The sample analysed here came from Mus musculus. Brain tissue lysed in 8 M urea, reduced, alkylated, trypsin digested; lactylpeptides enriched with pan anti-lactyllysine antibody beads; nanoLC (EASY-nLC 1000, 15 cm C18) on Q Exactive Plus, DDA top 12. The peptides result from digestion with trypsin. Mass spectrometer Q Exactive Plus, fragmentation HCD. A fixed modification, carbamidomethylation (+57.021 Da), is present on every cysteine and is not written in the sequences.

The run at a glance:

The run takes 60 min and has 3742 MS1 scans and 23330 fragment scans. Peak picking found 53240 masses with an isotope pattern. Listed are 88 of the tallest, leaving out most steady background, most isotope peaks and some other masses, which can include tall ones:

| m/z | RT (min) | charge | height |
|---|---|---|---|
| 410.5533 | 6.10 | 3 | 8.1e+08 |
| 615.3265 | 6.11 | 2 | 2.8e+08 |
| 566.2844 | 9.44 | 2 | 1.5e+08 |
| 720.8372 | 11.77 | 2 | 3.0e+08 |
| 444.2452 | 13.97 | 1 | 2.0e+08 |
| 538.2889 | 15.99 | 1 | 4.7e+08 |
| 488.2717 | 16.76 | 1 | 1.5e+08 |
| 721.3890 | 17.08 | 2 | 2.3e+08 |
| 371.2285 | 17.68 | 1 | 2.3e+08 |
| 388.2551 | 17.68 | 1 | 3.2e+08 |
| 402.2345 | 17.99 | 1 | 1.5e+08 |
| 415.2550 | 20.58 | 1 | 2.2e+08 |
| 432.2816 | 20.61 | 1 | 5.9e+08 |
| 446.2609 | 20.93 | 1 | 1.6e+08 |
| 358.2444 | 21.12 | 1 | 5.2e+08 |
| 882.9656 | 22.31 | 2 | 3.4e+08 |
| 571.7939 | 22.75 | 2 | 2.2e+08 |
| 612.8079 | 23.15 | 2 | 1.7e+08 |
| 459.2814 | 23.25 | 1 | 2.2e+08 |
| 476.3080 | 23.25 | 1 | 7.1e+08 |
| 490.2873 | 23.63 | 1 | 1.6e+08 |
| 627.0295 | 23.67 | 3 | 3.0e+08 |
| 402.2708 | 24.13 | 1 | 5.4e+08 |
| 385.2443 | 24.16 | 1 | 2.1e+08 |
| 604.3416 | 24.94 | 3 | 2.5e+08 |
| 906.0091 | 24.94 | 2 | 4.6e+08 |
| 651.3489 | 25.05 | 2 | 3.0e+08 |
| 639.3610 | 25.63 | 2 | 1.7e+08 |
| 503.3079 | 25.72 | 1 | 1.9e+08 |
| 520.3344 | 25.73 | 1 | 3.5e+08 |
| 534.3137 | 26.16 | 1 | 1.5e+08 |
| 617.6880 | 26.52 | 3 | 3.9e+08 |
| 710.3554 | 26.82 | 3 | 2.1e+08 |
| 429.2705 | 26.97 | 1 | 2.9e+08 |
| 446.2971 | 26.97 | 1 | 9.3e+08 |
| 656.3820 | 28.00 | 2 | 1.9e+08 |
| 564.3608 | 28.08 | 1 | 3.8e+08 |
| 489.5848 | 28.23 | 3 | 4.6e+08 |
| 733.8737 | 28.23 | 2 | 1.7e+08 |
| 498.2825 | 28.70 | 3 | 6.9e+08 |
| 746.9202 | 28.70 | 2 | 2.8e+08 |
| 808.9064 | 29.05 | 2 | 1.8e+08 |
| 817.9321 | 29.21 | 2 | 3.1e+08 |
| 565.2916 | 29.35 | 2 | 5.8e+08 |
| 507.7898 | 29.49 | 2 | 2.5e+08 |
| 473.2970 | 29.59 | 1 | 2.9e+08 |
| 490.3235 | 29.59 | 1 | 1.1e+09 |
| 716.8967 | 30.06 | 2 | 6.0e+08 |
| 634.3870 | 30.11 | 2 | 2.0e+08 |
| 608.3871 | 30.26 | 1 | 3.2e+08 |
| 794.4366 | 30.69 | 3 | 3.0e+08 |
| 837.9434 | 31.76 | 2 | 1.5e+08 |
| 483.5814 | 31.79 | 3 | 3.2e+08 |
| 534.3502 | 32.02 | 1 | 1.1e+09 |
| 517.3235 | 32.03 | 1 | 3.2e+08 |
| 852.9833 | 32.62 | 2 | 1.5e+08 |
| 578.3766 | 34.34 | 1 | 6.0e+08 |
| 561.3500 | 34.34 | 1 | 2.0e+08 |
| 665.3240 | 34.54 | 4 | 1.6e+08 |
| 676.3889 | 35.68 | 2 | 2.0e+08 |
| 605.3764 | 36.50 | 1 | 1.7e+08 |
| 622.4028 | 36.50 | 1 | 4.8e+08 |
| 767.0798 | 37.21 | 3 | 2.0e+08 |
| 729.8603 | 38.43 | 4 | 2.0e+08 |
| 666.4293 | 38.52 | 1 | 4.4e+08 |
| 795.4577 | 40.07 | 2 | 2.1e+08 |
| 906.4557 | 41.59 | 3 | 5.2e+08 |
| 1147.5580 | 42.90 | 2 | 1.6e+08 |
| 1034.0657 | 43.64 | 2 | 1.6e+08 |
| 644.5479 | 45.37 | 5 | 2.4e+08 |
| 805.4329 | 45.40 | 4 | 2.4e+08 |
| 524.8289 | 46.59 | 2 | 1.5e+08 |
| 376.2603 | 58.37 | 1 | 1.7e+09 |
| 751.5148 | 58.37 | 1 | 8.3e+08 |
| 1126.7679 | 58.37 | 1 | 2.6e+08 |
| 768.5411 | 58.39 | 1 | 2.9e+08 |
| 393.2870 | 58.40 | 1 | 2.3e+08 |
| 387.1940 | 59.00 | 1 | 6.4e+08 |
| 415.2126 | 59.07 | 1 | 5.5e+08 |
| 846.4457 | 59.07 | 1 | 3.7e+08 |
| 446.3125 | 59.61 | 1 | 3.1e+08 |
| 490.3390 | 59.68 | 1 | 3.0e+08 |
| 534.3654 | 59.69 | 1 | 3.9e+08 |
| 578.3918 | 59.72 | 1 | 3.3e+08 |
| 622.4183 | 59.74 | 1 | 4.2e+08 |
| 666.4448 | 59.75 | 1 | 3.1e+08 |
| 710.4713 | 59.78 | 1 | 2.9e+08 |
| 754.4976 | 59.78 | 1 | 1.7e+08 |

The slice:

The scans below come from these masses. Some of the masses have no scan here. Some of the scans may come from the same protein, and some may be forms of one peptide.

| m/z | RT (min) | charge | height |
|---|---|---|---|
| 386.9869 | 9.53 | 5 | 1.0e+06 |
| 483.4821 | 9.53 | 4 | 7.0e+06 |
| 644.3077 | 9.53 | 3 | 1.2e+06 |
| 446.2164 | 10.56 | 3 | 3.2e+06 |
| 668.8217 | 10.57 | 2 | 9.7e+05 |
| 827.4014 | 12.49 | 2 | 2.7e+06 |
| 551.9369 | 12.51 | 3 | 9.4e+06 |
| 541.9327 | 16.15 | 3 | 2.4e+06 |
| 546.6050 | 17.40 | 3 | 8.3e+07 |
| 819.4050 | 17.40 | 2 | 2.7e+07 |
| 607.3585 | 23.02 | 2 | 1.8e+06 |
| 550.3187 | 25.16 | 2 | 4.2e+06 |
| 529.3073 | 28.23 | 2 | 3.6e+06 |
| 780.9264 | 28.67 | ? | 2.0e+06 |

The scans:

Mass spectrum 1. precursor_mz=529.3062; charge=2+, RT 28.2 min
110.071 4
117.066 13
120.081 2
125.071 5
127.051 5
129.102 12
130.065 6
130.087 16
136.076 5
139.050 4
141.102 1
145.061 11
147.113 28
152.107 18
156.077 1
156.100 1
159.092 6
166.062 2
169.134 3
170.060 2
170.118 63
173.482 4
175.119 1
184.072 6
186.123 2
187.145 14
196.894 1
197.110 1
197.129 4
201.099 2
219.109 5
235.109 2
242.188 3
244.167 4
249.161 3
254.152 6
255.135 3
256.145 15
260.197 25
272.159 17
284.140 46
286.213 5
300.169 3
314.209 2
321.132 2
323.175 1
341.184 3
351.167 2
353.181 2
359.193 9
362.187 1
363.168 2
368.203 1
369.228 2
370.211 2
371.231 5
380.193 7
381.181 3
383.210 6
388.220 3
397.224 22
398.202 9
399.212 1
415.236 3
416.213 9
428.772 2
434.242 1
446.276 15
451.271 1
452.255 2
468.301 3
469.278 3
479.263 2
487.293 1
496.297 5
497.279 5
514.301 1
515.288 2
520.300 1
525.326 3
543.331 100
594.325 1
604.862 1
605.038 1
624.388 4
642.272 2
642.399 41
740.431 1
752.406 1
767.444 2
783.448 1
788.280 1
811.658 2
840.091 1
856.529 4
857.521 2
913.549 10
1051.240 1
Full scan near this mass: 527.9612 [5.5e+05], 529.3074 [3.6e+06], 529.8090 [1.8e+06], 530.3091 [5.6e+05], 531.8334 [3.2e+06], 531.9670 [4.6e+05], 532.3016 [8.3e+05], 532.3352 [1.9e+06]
Candidate: GSGK[hydroxyisobutyryl]VPWLK [high, 90%]
Source protein: Isoform 4 of Myelin basic protein (Mbp, P04370-4)
Labelled peaks:
147.113	y1
260.197	y2
446.276	y3
543.331	y4
642.399	y5
856.529	y6
428.772	y6^2
913.549	y7
145.061	b2
416.213	b4
515.288	b5
129.102	y1-H2O
130.087	y1-NH3
242.188	y2-H2O
127.051	b2-H2O
184.072	b3-H2O
398.202	b4-H2O
497.279	b5-H2O
594.325	b6-H2O
117.066	a2
388.220	a4
520.300	precursor-H2O^2
169.134	internal VP-CO
197.129	internal VP
244.167	internal GK[hydroxyisobutyryl]-CO
256.145	internal PW-CO
272.159	internal GK[hydroxyisobutyryl]
284.140	internal PW
286.213	internal K[hydroxyisobutyryl]V-CO
300.169	internal WL
314.209	internal K[hydroxyisobutyryl]V
341.184	internal SGK[hydroxyisobutyryl]-H2O
359.193	internal SGK[hydroxyisobutyryl]
371.231	internal GK[hydroxyisobutyryl]V
383.210	internal VPW
397.224	internal PWL
159.092	imm(W)

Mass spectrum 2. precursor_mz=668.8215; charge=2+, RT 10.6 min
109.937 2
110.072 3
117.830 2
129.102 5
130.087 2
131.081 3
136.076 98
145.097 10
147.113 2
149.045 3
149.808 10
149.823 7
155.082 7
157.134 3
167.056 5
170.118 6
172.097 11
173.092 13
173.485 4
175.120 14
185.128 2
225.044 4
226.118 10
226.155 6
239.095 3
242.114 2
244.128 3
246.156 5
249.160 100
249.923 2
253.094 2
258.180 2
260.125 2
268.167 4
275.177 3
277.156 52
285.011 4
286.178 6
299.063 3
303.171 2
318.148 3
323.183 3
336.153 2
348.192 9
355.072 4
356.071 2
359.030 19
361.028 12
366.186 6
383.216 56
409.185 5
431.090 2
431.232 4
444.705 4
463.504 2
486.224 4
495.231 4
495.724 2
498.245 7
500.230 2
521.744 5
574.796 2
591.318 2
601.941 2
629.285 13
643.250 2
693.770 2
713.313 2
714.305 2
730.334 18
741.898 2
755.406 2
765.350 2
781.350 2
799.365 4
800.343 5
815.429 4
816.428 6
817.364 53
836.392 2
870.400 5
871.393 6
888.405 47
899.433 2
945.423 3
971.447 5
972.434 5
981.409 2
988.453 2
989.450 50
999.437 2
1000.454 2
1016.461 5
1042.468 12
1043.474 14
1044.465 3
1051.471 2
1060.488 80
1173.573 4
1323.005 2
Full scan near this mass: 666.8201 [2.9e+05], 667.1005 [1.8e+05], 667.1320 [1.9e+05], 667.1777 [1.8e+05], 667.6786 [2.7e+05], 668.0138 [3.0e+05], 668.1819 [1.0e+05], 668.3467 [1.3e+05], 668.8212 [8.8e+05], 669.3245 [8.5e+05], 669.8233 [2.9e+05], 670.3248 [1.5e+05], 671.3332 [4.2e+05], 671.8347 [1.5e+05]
Candidate: YLATASTMDHAR [very high, 99%]
Source protein: Isoform 4 of Myelin basic protein (Mbp, P04370-4) (or a close relative)
Labelled peaks:
175.120	y1
246.156	y2
383.216	y3
498.245	y4
629.285	y5
730.334	y6
817.364	y7
409.185	y7^2
888.405	y8
444.705	y8^2
989.450	y9
495.231	y9^2
1060.488	y10
1173.573	y11
277.156	b2
348.192	b3
366.186	y3-NH3
713.313	y6-NH3
800.343	y7-NH3
870.400	y8-H2O
971.447	y9-H2O
486.224	y9-H2O^2
1042.468	y10-H2O
521.744	y10-H2O^2
431.232	b4-H2O
249.160	a2
145.097	internal AT-CO
155.082	internal AT-H2O
157.134	internal LA-CO
173.092	internal AT
185.128	internal LA
226.118	internal ATA-H2O
242.114	internal TAS-H2O
244.128	internal ATA
253.094	internal DH
260.125	internal TAS
268.167	internal LAT-H2O
286.178	internal LAT
110.072	imm(H)
136.076	imm(Y)
1043.474	y10-H2O+i

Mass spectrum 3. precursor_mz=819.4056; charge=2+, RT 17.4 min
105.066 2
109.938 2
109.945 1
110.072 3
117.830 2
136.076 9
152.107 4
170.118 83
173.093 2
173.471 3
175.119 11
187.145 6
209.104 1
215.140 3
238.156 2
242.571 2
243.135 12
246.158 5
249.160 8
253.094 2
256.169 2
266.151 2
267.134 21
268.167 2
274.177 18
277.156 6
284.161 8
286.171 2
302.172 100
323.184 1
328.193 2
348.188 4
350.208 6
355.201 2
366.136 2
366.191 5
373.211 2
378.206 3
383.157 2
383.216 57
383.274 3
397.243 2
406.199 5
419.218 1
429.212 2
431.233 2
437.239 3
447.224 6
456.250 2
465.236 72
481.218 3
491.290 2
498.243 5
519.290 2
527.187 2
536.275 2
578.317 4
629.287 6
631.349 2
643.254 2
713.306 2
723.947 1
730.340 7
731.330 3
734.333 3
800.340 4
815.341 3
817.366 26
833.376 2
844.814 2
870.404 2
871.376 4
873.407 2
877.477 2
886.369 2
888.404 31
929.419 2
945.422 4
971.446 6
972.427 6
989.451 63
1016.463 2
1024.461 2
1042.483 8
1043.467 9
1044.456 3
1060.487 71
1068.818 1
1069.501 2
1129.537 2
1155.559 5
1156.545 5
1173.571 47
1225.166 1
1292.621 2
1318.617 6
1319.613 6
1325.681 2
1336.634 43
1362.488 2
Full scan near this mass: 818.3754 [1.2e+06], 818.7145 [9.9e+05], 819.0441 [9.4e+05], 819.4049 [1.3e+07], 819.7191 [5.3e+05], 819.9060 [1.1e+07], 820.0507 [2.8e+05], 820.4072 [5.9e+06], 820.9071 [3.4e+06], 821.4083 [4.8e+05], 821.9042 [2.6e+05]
Relative to scan 2, this peptide measures about 301.17 Da heavier. The peaks in common include scan 2's y3, y4, y5, y7, y8, y9, y10 and y11. Shifted by that mass: scan 2's b2 to 578.317 (b4 here).
Candidate: SK[hydroxyisobutyryl]YLATASTMDHAR [high, 90%]
Source protein: Isoform 4 of Myelin basic protein (Mbp, P04370-4) (or a close relative)
Labelled peaks:
175.119	y1
246.158	y2
383.216	y3
498.243	y4
629.287	y5
817.366	y7
888.404	y8
989.451	y9
1060.487	y10
1173.571	y11
1336.634	y12
302.172	b2
465.236	b3
578.317	b4
366.191	y3-NH3
481.218	y4-NH3
713.306	y6-NH3
800.340	y7-NH3
871.376	y8-NH3
971.446	y9-H2O
972.427	y9-NH3
1042.483	y10-H2O
1043.467	y10-NH3
1155.559	y11-H2O
1156.545	y11-NH3
1318.617	y12-H2O
1319.613	y12-NH3
284.161	b2-H2O
447.224	b3-H2O
631.349	b5-H2O
274.177	a2
437.239	a3
173.093	internal AT
209.104	internal HA
249.160	internal YL-CO
253.094	internal DH
277.156	internal YL
350.208	internal K[hydroxyisobutyryl]Y-CO
378.206	internal K[hydroxyisobutyryl]Y
491.290	internal K[hydroxyisobutyryl]YL
110.072	imm(H)
136.076	imm(Y)

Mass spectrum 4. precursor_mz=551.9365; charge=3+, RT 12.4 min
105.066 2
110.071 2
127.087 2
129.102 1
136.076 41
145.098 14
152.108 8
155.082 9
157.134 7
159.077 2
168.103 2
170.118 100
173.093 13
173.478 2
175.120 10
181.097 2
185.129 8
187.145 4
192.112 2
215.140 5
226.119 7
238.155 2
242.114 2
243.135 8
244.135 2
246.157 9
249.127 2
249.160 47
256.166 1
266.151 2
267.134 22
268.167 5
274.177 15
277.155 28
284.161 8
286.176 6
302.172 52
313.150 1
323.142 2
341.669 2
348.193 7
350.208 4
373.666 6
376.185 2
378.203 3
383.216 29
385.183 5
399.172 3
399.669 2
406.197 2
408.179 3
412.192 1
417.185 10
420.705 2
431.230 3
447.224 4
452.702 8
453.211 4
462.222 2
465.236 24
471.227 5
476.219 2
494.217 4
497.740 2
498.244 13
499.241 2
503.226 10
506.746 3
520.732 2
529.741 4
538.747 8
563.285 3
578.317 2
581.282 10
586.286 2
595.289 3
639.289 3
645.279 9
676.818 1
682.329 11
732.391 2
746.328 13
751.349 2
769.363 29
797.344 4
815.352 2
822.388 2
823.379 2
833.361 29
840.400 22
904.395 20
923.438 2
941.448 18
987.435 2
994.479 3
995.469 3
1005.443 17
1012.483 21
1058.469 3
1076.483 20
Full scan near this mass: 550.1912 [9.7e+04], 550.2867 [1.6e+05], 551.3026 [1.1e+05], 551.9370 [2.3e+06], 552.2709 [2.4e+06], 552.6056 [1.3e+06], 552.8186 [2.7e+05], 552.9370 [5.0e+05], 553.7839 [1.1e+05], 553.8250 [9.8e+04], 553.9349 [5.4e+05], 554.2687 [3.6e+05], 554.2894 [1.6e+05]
Compared with scan 3, this peptide measures about 15.99 Da heavier. Shared peaks include scan 3's b2, b3, b4, y1, y2, y3 and y4. Shifted by that mass: scan 3's y5 to 645.279, y7 to 833.361, y8 to 904.395, y9 to 1005.443, y10 to 1076.483.
Candidate: SK[hydroxyisobutyryl]YLATASTM[Oxidation]DHAR [high, 90%]
Source protein: Isoform 4 of Myelin basic protein (Mbp, P04370-4) (or a close relative)
Labelled peaks:
175.120	y1
246.157	y2
383.216	y3
192.112	y3^2
498.244	y4
645.279	y5
323.142	y5^2
746.328	y6
373.666	y6^2
833.361	y7
417.185	y7^2
904.395	y8
452.702	y8^2
1005.443	y9
503.226	y9^2
1076.483	y10
538.747	y10^2
595.289	y11^2
676.818	y12^2
302.172	b2
465.236	b3
578.317	b4
581.282	y5-CH4SO
682.329	y6-CH4SO
341.669	y6-CH4SO^2
769.363	y7-CH4SO
815.352	y7-H2O
385.183	y7-CH4SO^2
408.179	y7-H2O^2
840.400	y8-CH4SO
420.705	y8-CH4SO^2
941.448	y9-CH4SO
987.435	y9-H2O
471.227	y9-CH4SO^2
494.217	y9-H2O^2
1012.483	y10-CH4SO
1058.469	y10-H2O
506.746	y10-CH4SO^2
529.741	y10-H2O^2
563.285	y11-CH4SO^2
586.286	y11-H2O^2
284.161	b2-H2O
447.224	b3-H2O
732.391	b6-H2O
274.177	a2
145.098	internal AT-CO
155.082	internal AT-H2O
157.134	internal LA-CO
159.077	internal AS
173.093	internal AT
185.129	internal LA
249.160	internal YL-CO
268.167	internal LAT-H2O
277.155	internal YL
286.176	internal LAT
348.193	internal YLA
350.208	internal K[hydroxyisobutyryl]Y-CO
378.203	internal K[hydroxyisobutyryl]Y
110.071	imm(H)
136.076	imm(Y)

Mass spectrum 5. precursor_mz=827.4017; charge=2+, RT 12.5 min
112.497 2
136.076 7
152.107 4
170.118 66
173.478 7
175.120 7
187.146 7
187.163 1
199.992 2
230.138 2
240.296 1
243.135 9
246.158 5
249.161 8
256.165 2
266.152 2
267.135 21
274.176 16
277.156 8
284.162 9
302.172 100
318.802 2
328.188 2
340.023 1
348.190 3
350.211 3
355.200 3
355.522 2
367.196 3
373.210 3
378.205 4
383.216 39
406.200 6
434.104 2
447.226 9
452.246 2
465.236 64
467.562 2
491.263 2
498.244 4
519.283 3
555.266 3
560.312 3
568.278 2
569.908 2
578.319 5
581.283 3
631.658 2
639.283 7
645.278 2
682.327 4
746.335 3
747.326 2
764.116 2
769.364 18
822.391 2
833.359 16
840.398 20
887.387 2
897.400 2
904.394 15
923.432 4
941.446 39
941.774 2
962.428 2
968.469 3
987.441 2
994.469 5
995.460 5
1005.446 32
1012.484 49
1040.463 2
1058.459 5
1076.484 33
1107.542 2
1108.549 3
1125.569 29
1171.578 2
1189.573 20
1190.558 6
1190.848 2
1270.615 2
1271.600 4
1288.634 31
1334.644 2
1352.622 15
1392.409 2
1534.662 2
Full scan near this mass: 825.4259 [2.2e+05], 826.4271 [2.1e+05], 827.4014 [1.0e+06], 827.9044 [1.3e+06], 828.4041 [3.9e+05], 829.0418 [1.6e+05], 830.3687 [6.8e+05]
Same neutral mass as scan 4, in a different charge state and at about the same time. The peaks in common include that scan's y3, y4, y5, y6, y7, y8, y9 and y10.
Candidate: SK[hydroxyisobutyryl]YLATASTM[Oxidation]DHAR [high, 90%]
Source protein: Isoform 4 of Myelin basic protein (Mbp, P04370-4) (or a close relative)
Labelled peaks:
175.120	y1
246.158	y2
383.216	y3
498.244	y4
645.278	y5
746.335	y6
833.359	y7
904.394	y8
1005.446	y9
1076.484	y10
1189.573	y11
1352.622	y12
302.172	b2
465.236	b3
578.319	b4
1271.600	b11
581.283	y5-CH4SO
682.327	y6-CH4SO
769.364	y7-CH4SO
840.398	y8-CH4SO
941.446	y9-CH4SO
987.441	y9-H2O
1012.484	y10-CH4SO
1125.569	y11-CH4SO
1288.634	y12-CH4SO
284.162	b2-H2O
447.226	b3-H2O
560.312	b4-H2O
274.176	a2
249.161	internal YL-CO
277.156	internal YL
348.190	internal YLA
350.211	internal K[hydroxyisobutyryl]Y-CO
378.205	internal K[hydroxyisobutyryl]Y
136.076	imm(Y)

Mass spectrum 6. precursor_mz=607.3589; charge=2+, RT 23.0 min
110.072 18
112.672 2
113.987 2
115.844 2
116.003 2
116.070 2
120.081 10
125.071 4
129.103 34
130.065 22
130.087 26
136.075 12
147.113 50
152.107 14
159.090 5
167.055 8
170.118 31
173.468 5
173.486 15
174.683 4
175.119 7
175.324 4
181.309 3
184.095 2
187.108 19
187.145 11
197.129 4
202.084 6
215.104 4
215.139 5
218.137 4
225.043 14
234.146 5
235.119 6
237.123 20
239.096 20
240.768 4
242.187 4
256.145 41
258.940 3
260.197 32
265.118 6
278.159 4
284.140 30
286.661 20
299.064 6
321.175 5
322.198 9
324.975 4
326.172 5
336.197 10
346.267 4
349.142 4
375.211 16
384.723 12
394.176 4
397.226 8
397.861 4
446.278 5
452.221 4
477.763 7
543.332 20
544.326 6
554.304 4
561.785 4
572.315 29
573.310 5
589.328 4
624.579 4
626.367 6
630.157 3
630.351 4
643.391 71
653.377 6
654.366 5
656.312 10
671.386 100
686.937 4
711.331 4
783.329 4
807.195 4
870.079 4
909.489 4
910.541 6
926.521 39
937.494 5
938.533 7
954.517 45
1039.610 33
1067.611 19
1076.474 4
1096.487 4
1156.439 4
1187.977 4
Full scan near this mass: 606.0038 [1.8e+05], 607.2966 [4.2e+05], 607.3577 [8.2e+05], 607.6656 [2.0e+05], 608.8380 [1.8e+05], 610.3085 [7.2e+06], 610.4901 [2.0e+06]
Compared with scan 1, this peptide measures about 156.11 Da heavier. The peaks in common include that scan's y1, y2, y3 and y4. Shifted by that mass: that scan's b4 to 572.315 (b5 here), b5 to 671.386 (b6 here).
Candidate: RGSGK[hydroxyisobutyryl]VPWLK [high, 90%]
Source protein: Isoform 4 of Myelin basic protein (Mbp, P04370-4)
Labelled peaks:
147.113	y1
260.197	y2
446.278	y3
543.332	y4
572.315	b5
286.661	b5^2
671.386	b6
336.197	b6^2
384.723	b7^2
954.517	b8
477.763	b8^2
1067.611	b9
129.103	y1-H2O
130.087	y1-NH3
242.187	y2-H2O
1039.610	y9-H2O
284.140	b3-NH3
554.304	b5-H2O
653.377	b6-H2O
654.366	b6-NH3
937.494	b8-NH3
544.326	a5
643.391	a6
926.521	a8
197.129	internal VP
202.084	internal GSG
397.226	internal PWL
159.090	imm(W)

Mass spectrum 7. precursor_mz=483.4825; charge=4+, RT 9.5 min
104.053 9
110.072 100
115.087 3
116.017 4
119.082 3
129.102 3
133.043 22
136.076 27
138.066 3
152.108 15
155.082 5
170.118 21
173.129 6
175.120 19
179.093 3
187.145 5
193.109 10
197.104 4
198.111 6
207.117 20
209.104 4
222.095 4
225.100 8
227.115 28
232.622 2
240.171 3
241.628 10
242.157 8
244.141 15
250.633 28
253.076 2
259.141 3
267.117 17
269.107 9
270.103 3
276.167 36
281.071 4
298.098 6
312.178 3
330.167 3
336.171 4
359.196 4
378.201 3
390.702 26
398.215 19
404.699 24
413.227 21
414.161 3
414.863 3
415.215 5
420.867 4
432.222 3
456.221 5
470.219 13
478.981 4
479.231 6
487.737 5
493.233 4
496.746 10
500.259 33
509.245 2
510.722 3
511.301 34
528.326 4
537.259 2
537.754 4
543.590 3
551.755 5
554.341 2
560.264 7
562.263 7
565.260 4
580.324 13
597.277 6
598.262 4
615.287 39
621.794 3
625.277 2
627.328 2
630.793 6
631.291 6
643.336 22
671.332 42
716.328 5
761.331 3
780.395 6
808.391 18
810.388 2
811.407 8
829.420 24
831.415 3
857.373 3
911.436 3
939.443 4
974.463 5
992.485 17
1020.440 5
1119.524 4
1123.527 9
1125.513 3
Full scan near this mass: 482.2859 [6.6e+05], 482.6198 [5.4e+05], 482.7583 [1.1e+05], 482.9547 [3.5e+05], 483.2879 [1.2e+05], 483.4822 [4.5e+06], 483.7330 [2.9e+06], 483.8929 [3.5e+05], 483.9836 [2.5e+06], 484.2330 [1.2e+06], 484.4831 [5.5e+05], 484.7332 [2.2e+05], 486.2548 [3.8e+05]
Candidate: SRPGLCHMYK[hydroxyisobutyryl]DSHTR [high, 90%]
Source protein: Isoform 4 of Myelin basic protein (Mbp, P04370-4)
Labelled peaks:
175.120	y1
276.167	y2
413.227	y3
207.117	y3^2
500.259	y4
250.633	y4^2
615.287	y5
829.420	y6
415.215	y6^2
992.485	y7
496.746	y7^2
1123.527	y8
562.263	y8^2
630.793	y9^2
420.867	y9^3
244.141	b2
398.215	b4
511.301	b5
671.332	b6
336.171	b6^2
808.391	b7
404.699	b7^2
939.443	b8
470.219	b8^2
551.755	b9^2
716.328	b11^2
259.141	y2-NH3
198.111	y3-H2O^2
241.628	y4-H2O^2
597.277	y5-H2O
598.262	y5-NH3
811.407	y6-H2O
974.463	y7-H2O
487.737	y7-H2O^2
621.794	y9-H2O^2
227.115	b2-NH3
643.336	a6
780.395	a7
911.436	a8
478.981	precursor-H2O^4
479.231	precursor-NH3^4
155.082	internal PG
197.104	internal SH-CO
225.100	internal SH
269.107	internal HM
270.103	internal CH-CO
298.098	internal CH
330.167	internal K[hydroxyisobutyryl]D
378.201	internal YK[hydroxyisobutyryl]
493.233	internal YK[hydroxyisobutyryl]D
509.245	internal MYK[hydroxyisobutyryl]
565.260	internal PGLCH
104.053	imm(M)
110.072	imm(H)
133.043	imm(C(cam))
136.076	imm(Y)
631.291	y9^2+i

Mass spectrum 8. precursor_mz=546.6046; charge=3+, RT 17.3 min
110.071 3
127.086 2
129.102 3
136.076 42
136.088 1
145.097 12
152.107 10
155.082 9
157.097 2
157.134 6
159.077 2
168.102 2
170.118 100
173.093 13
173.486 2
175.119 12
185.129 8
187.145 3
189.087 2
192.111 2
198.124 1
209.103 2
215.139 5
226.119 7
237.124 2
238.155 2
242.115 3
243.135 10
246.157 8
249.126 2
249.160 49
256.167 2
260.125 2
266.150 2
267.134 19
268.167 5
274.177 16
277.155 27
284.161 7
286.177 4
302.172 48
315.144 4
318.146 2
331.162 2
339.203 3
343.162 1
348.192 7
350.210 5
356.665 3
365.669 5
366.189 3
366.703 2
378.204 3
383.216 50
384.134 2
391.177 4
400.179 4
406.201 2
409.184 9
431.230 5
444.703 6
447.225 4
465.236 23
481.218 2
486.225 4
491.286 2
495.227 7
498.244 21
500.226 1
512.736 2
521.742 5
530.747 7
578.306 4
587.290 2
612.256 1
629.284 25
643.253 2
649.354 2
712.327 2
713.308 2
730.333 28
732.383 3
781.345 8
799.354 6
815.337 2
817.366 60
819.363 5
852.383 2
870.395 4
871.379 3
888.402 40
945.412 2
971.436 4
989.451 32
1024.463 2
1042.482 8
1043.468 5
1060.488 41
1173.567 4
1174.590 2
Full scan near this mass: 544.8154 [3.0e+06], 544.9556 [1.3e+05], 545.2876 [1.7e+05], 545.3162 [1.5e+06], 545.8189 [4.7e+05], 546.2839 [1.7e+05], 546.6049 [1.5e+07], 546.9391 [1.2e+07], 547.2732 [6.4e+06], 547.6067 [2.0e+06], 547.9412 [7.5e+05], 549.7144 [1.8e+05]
The same neutral mass as scan 3, at another charge and at about the same time. Shared peaks include scan 3's y3, y4, y5, y7, y8, y9, y10 and y11.
Candidate: SK[hydroxyisobutyryl]YLATASTMDHAR [high, 90%]
Source protein: Isoform 4 of Myelin basic protein (Mbp, P04370-4) (or a close relative)
Labelled peaks:
175.119	y1
246.157	y2
383.216	y3
192.111	y3^2
498.244	y4
629.284	y5
315.144	y5^2
730.333	y6
365.669	y6^2
817.366	y7
409.184	y7^2
888.402	y8
444.703	y8^2
989.451	y9
495.227	y9^2
1060.488	y10
530.747	y10^2
1173.567	y11
587.290	y11^2
302.172	b2
465.236	b3
649.354	b5
366.189	y3-NH3
481.218	y4-NH3
612.256	y5-NH3
712.327	y6-H2O
713.308	y6-NH3
356.665	y6-H2O^2
799.354	y7-H2O
400.179	y7-H2O^2
870.395	y8-H2O
871.379	y8-NH3
971.436	y9-H2O
486.225	y9-H2O^2
1042.482	y10-H2O
1043.468	y10-NH3
521.742	y10-H2O^2
284.161	b2-H2O
447.225	b3-H2O
366.703	b6-H2O^2
274.177	a2
145.097	internal AT-CO
155.082	internal AT-H2O
157.134	internal LA-CO
159.077	internal AS
173.093	internal AT
185.129	internal LA
189.087	internal ST
209.103	internal HA
242.115	internal TAS-H2O
249.160	internal YL-CO
260.125	internal TAS
268.167	internal LAT-H2O
277.155	internal YL
286.177	internal LAT
331.162	internal ATAS
348.192	internal YLA
350.210	internal K[hydroxyisobutyryl]Y-CO
378.204	internal K[hydroxyisobutyryl]Y
384.134	internal MDH
491.286	internal K[hydroxyisobutyryl]YL
110.071	imm(H)
136.076	imm(Y)

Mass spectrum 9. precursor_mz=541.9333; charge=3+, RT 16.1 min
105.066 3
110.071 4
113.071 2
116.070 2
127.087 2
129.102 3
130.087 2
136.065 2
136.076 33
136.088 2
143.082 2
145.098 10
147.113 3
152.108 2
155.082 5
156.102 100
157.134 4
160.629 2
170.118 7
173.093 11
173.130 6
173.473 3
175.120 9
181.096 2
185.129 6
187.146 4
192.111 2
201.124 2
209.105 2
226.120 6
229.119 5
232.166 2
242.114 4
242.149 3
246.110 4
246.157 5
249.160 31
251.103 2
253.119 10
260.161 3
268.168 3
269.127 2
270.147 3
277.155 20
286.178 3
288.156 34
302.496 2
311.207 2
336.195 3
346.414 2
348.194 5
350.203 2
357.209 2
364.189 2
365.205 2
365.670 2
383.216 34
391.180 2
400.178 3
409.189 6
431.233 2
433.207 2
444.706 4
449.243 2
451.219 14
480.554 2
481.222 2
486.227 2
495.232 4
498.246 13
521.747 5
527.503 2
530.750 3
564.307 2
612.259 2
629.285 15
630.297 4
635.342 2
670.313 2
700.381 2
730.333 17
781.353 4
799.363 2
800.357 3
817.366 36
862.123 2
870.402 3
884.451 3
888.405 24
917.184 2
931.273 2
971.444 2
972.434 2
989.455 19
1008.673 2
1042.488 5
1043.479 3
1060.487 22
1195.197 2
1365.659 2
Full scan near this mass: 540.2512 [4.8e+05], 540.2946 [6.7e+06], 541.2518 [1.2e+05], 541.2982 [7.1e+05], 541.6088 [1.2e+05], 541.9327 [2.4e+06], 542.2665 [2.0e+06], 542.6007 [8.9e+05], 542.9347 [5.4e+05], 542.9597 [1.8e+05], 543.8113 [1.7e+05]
Against scan 8, the neutral mass is about 14.01 Da lighter. The peaks in common include that scan's y7, y7^2, y8, y8^2, y9, y9^2, y10 and y10^2. Shifted by that mass: scan 8's b2 to 288.156, b3 to 451.219, b5 to 635.342.
Candidate: SK[Lactyl]YLATASTMDHAR [high, 90%]
Source protein: Isoform 4 of Myelin basic protein (Mbp, P04370-4) (or a close relative)
Labelled peaks:
175.120	y1
246.157	y2
383.216	y3
192.111	y3^2
498.246	y4
629.285	y5
730.333	y6
365.670	y6^2
817.366	y7
409.189	y7^2
888.405	y8
444.706	y8^2
989.455	y9
495.232	y9^2
1060.487	y10
530.750	y10^2
288.156	b2
451.219	b3
564.307	b4
635.342	b5
365.205	y3-H2O
481.222	y4-NH3
612.259	y5-NH3
799.363	y7-H2O
400.178	y7-H2O^2
870.402	y8-H2O
971.444	y9-H2O
972.434	y9-NH3
486.227	y9-H2O^2
1042.488	y10-H2O
521.747	y10-H2O^2
270.147	b2-H2O
433.207	b3-H2O
260.161	a2
145.098	internal AT-CO
155.082	internal AT-H2O
157.134	internal LA-CO
173.093	internal AT
185.129	internal LA
209.105	internal HA
249.160	internal YL-CO
268.168	internal LAT-H2O
277.155	internal YL
286.178	internal LAT
336.195	internal K[Lactyl]Y-CO
348.194	internal YLA
364.189	internal K[Lactyl]Y
449.243	internal YLAT
110.071	imm(H)
136.076	imm(Y)

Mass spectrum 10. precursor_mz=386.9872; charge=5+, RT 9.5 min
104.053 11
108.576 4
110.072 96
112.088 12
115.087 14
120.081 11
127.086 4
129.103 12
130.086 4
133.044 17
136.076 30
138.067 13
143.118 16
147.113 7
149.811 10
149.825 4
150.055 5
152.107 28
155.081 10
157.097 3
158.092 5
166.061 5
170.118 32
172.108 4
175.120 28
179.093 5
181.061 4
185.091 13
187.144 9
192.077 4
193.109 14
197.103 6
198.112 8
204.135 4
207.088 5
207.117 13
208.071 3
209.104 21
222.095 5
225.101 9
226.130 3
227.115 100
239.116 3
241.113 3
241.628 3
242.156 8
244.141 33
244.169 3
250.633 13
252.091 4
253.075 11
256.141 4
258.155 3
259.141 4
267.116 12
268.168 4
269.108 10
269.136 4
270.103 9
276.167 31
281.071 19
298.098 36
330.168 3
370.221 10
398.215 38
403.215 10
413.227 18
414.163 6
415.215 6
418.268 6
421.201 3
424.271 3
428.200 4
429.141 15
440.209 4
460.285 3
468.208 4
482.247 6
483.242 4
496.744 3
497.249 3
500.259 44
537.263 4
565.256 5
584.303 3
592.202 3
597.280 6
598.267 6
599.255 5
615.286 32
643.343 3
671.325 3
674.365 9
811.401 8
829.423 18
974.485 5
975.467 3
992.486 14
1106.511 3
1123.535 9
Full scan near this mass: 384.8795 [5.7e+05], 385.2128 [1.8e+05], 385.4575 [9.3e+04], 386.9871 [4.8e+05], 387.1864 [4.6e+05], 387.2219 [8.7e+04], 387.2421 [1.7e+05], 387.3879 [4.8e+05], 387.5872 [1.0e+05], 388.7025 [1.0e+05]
Same neutral mass as scan 7, in a different charge state and at about the same time. Shared peaks include scan 7's y4, y4^2, y5, y6, y6^2, y7, y7^2 and y8.
Candidate: SRPGLCHMYK[hydroxyisobutyryl]DSHTR [high, 90%]
Source protein: Isoform 4 of Myelin basic protein (Mbp, P04370-4)
Labelled peaks:
175.120	y1
276.167	y2
413.227	y3
207.117	y3^2
500.259	y4
250.633	y4^2
615.286	y5
829.423	y6
415.215	y6^2
992.486	y7
496.744	y7^2
1123.535	y8
244.141	b2
398.215	b4
671.325	b6
158.092	y1-NH3
258.155	y2-H2O
259.141	y2-NH3
198.112	y3-H2O^2
482.247	y4-H2O
241.628	y4-H2O^2
597.280	y5-H2O
811.401	y6-H2O
226.130	b2-H2O
227.115	b2-NH3
370.221	a4
127.086	internal PG-CO
155.081	internal PG
197.103	internal SH-CO
207.088	internal SH-H2O
225.101	internal SH
239.116	internal HT
241.113	internal HM-CO
268.168	internal PGL
269.108	internal HM
270.103	internal CH-CO
298.098	internal CH
330.168	internal K[hydroxyisobutyryl]D
424.271	internal RPGL
428.200	internal PGLC
429.141	internal CHM
565.256	internal PGLCH
592.202	internal CHMY
104.053	imm(M)
110.072	imm(H)
112.088	imm(R-NH3)
133.044	imm(C(cam))
136.076	imm(Y)
497.249	y7^2+i

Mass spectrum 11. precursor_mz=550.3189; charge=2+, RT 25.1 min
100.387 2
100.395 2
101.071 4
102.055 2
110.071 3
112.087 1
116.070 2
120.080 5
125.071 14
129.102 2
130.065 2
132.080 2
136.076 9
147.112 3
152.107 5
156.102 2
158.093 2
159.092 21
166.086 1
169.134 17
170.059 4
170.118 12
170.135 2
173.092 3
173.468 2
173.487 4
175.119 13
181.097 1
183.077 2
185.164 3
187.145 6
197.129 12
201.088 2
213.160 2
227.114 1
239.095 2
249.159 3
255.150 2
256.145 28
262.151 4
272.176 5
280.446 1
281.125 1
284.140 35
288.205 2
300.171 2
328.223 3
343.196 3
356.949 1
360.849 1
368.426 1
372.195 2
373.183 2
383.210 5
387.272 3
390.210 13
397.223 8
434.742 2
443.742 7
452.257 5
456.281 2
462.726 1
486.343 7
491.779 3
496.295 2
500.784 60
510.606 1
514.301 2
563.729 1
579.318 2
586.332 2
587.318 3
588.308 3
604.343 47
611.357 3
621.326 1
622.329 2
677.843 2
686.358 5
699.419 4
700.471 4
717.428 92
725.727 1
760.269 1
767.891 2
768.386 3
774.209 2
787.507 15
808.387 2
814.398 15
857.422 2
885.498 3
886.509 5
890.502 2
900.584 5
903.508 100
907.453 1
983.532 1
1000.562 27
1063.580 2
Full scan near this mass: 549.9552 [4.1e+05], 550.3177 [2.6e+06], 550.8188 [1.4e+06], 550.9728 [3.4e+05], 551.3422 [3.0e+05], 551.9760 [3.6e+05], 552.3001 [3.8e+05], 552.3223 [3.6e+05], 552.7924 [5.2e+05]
Candidate: VPWLK[hydroxyisobutyryl]QSR [high, 90%]
Source protein: Isoform 4 of Myelin basic protein (Mbp, P04370-4)
Labelled peaks:
175.119	y1
262.151	y2
390.210	y3
604.343	y4
717.428	y5
903.508	y6
452.257	y6^2
1000.562	y7
500.784	y7^2
197.129	b2
383.210	b3
496.295	b4
158.093	y1-NH3
373.183	y3-NH3
586.332	y4-H2O
587.318	y4-NH3
699.419	y5-H2O
885.498	y6-H2O
443.742	y6-NH3^2
983.532	y7-NH3
491.779	y7-H2O^2
169.134	a2
256.145	internal PW-CO
272.176	internal WL-CO
284.140	internal PW
300.171	internal WL
328.223	internal LK[hydroxyisobutyryl]
343.196	internal K[hydroxyisobutyryl]Q
397.223	internal PWL
456.281	internal LK[hydroxyisobutyryl]Q
514.301	internal WLK[hydroxyisobutyryl]
611.357	internal PWLK[hydroxyisobutyryl]
101.071	imm(Q)
112.087	imm(R-NH3)
159.092	imm(W)
170.135	a2+i

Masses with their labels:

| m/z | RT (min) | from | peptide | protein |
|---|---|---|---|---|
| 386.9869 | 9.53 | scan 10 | SRPGLCHMYK[hydroxyisobutyryl]DSHTR | Mbp |
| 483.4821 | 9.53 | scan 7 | SRPGLCHMYK[hydroxyisobutyryl]DSHTR | Mbp |
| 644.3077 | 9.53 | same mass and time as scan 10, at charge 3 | SRPGLCHMYK[hydroxyisobutyryl]DSHTR | Mbp |
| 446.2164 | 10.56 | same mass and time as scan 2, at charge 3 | YLATASTMDHAR | Mbp (or a close relative) |
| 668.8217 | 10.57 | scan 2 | YLATASTMDHAR | Mbp (or a close relative) |
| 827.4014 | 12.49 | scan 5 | SK[hydroxyisobutyryl]YLATASTM[Oxidation]DHAR | Mbp (or a close relative) |
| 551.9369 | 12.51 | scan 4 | SK[hydroxyisobutyryl]YLATASTM[Oxidation]DHAR | Mbp (or a close relative) |
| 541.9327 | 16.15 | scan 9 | SK[Lactyl]YLATASTMDHAR | Mbp (or a close relative) |
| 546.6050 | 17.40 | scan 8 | SK[hydroxyisobutyryl]YLATASTMDHAR | Mbp (or a close relative) |
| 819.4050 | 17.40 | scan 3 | SK[hydroxyisobutyryl]YLATASTMDHAR | Mbp (or a close relative) |
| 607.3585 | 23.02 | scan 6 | RGSGK[hydroxyisobutyryl]VPWLK | Mbp |
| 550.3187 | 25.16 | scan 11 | VPWLK[hydroxyisobutyryl]QSR | Mbp |
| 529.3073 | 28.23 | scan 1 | GSGK[hydroxyisobutyryl]VPWLK | Mbp |
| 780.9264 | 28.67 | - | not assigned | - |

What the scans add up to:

- Scans 1, 2, 3, 4, 5, 6, 7, 8, 9, 10 and 11: 6 peptides of Isoform 4 of Myelin basic protein (Mbp, P04370-4). These scans cover residues 11-24, 53-65 and 74-88 of its 195 residues. 2 of the peptides could also come from a close relative.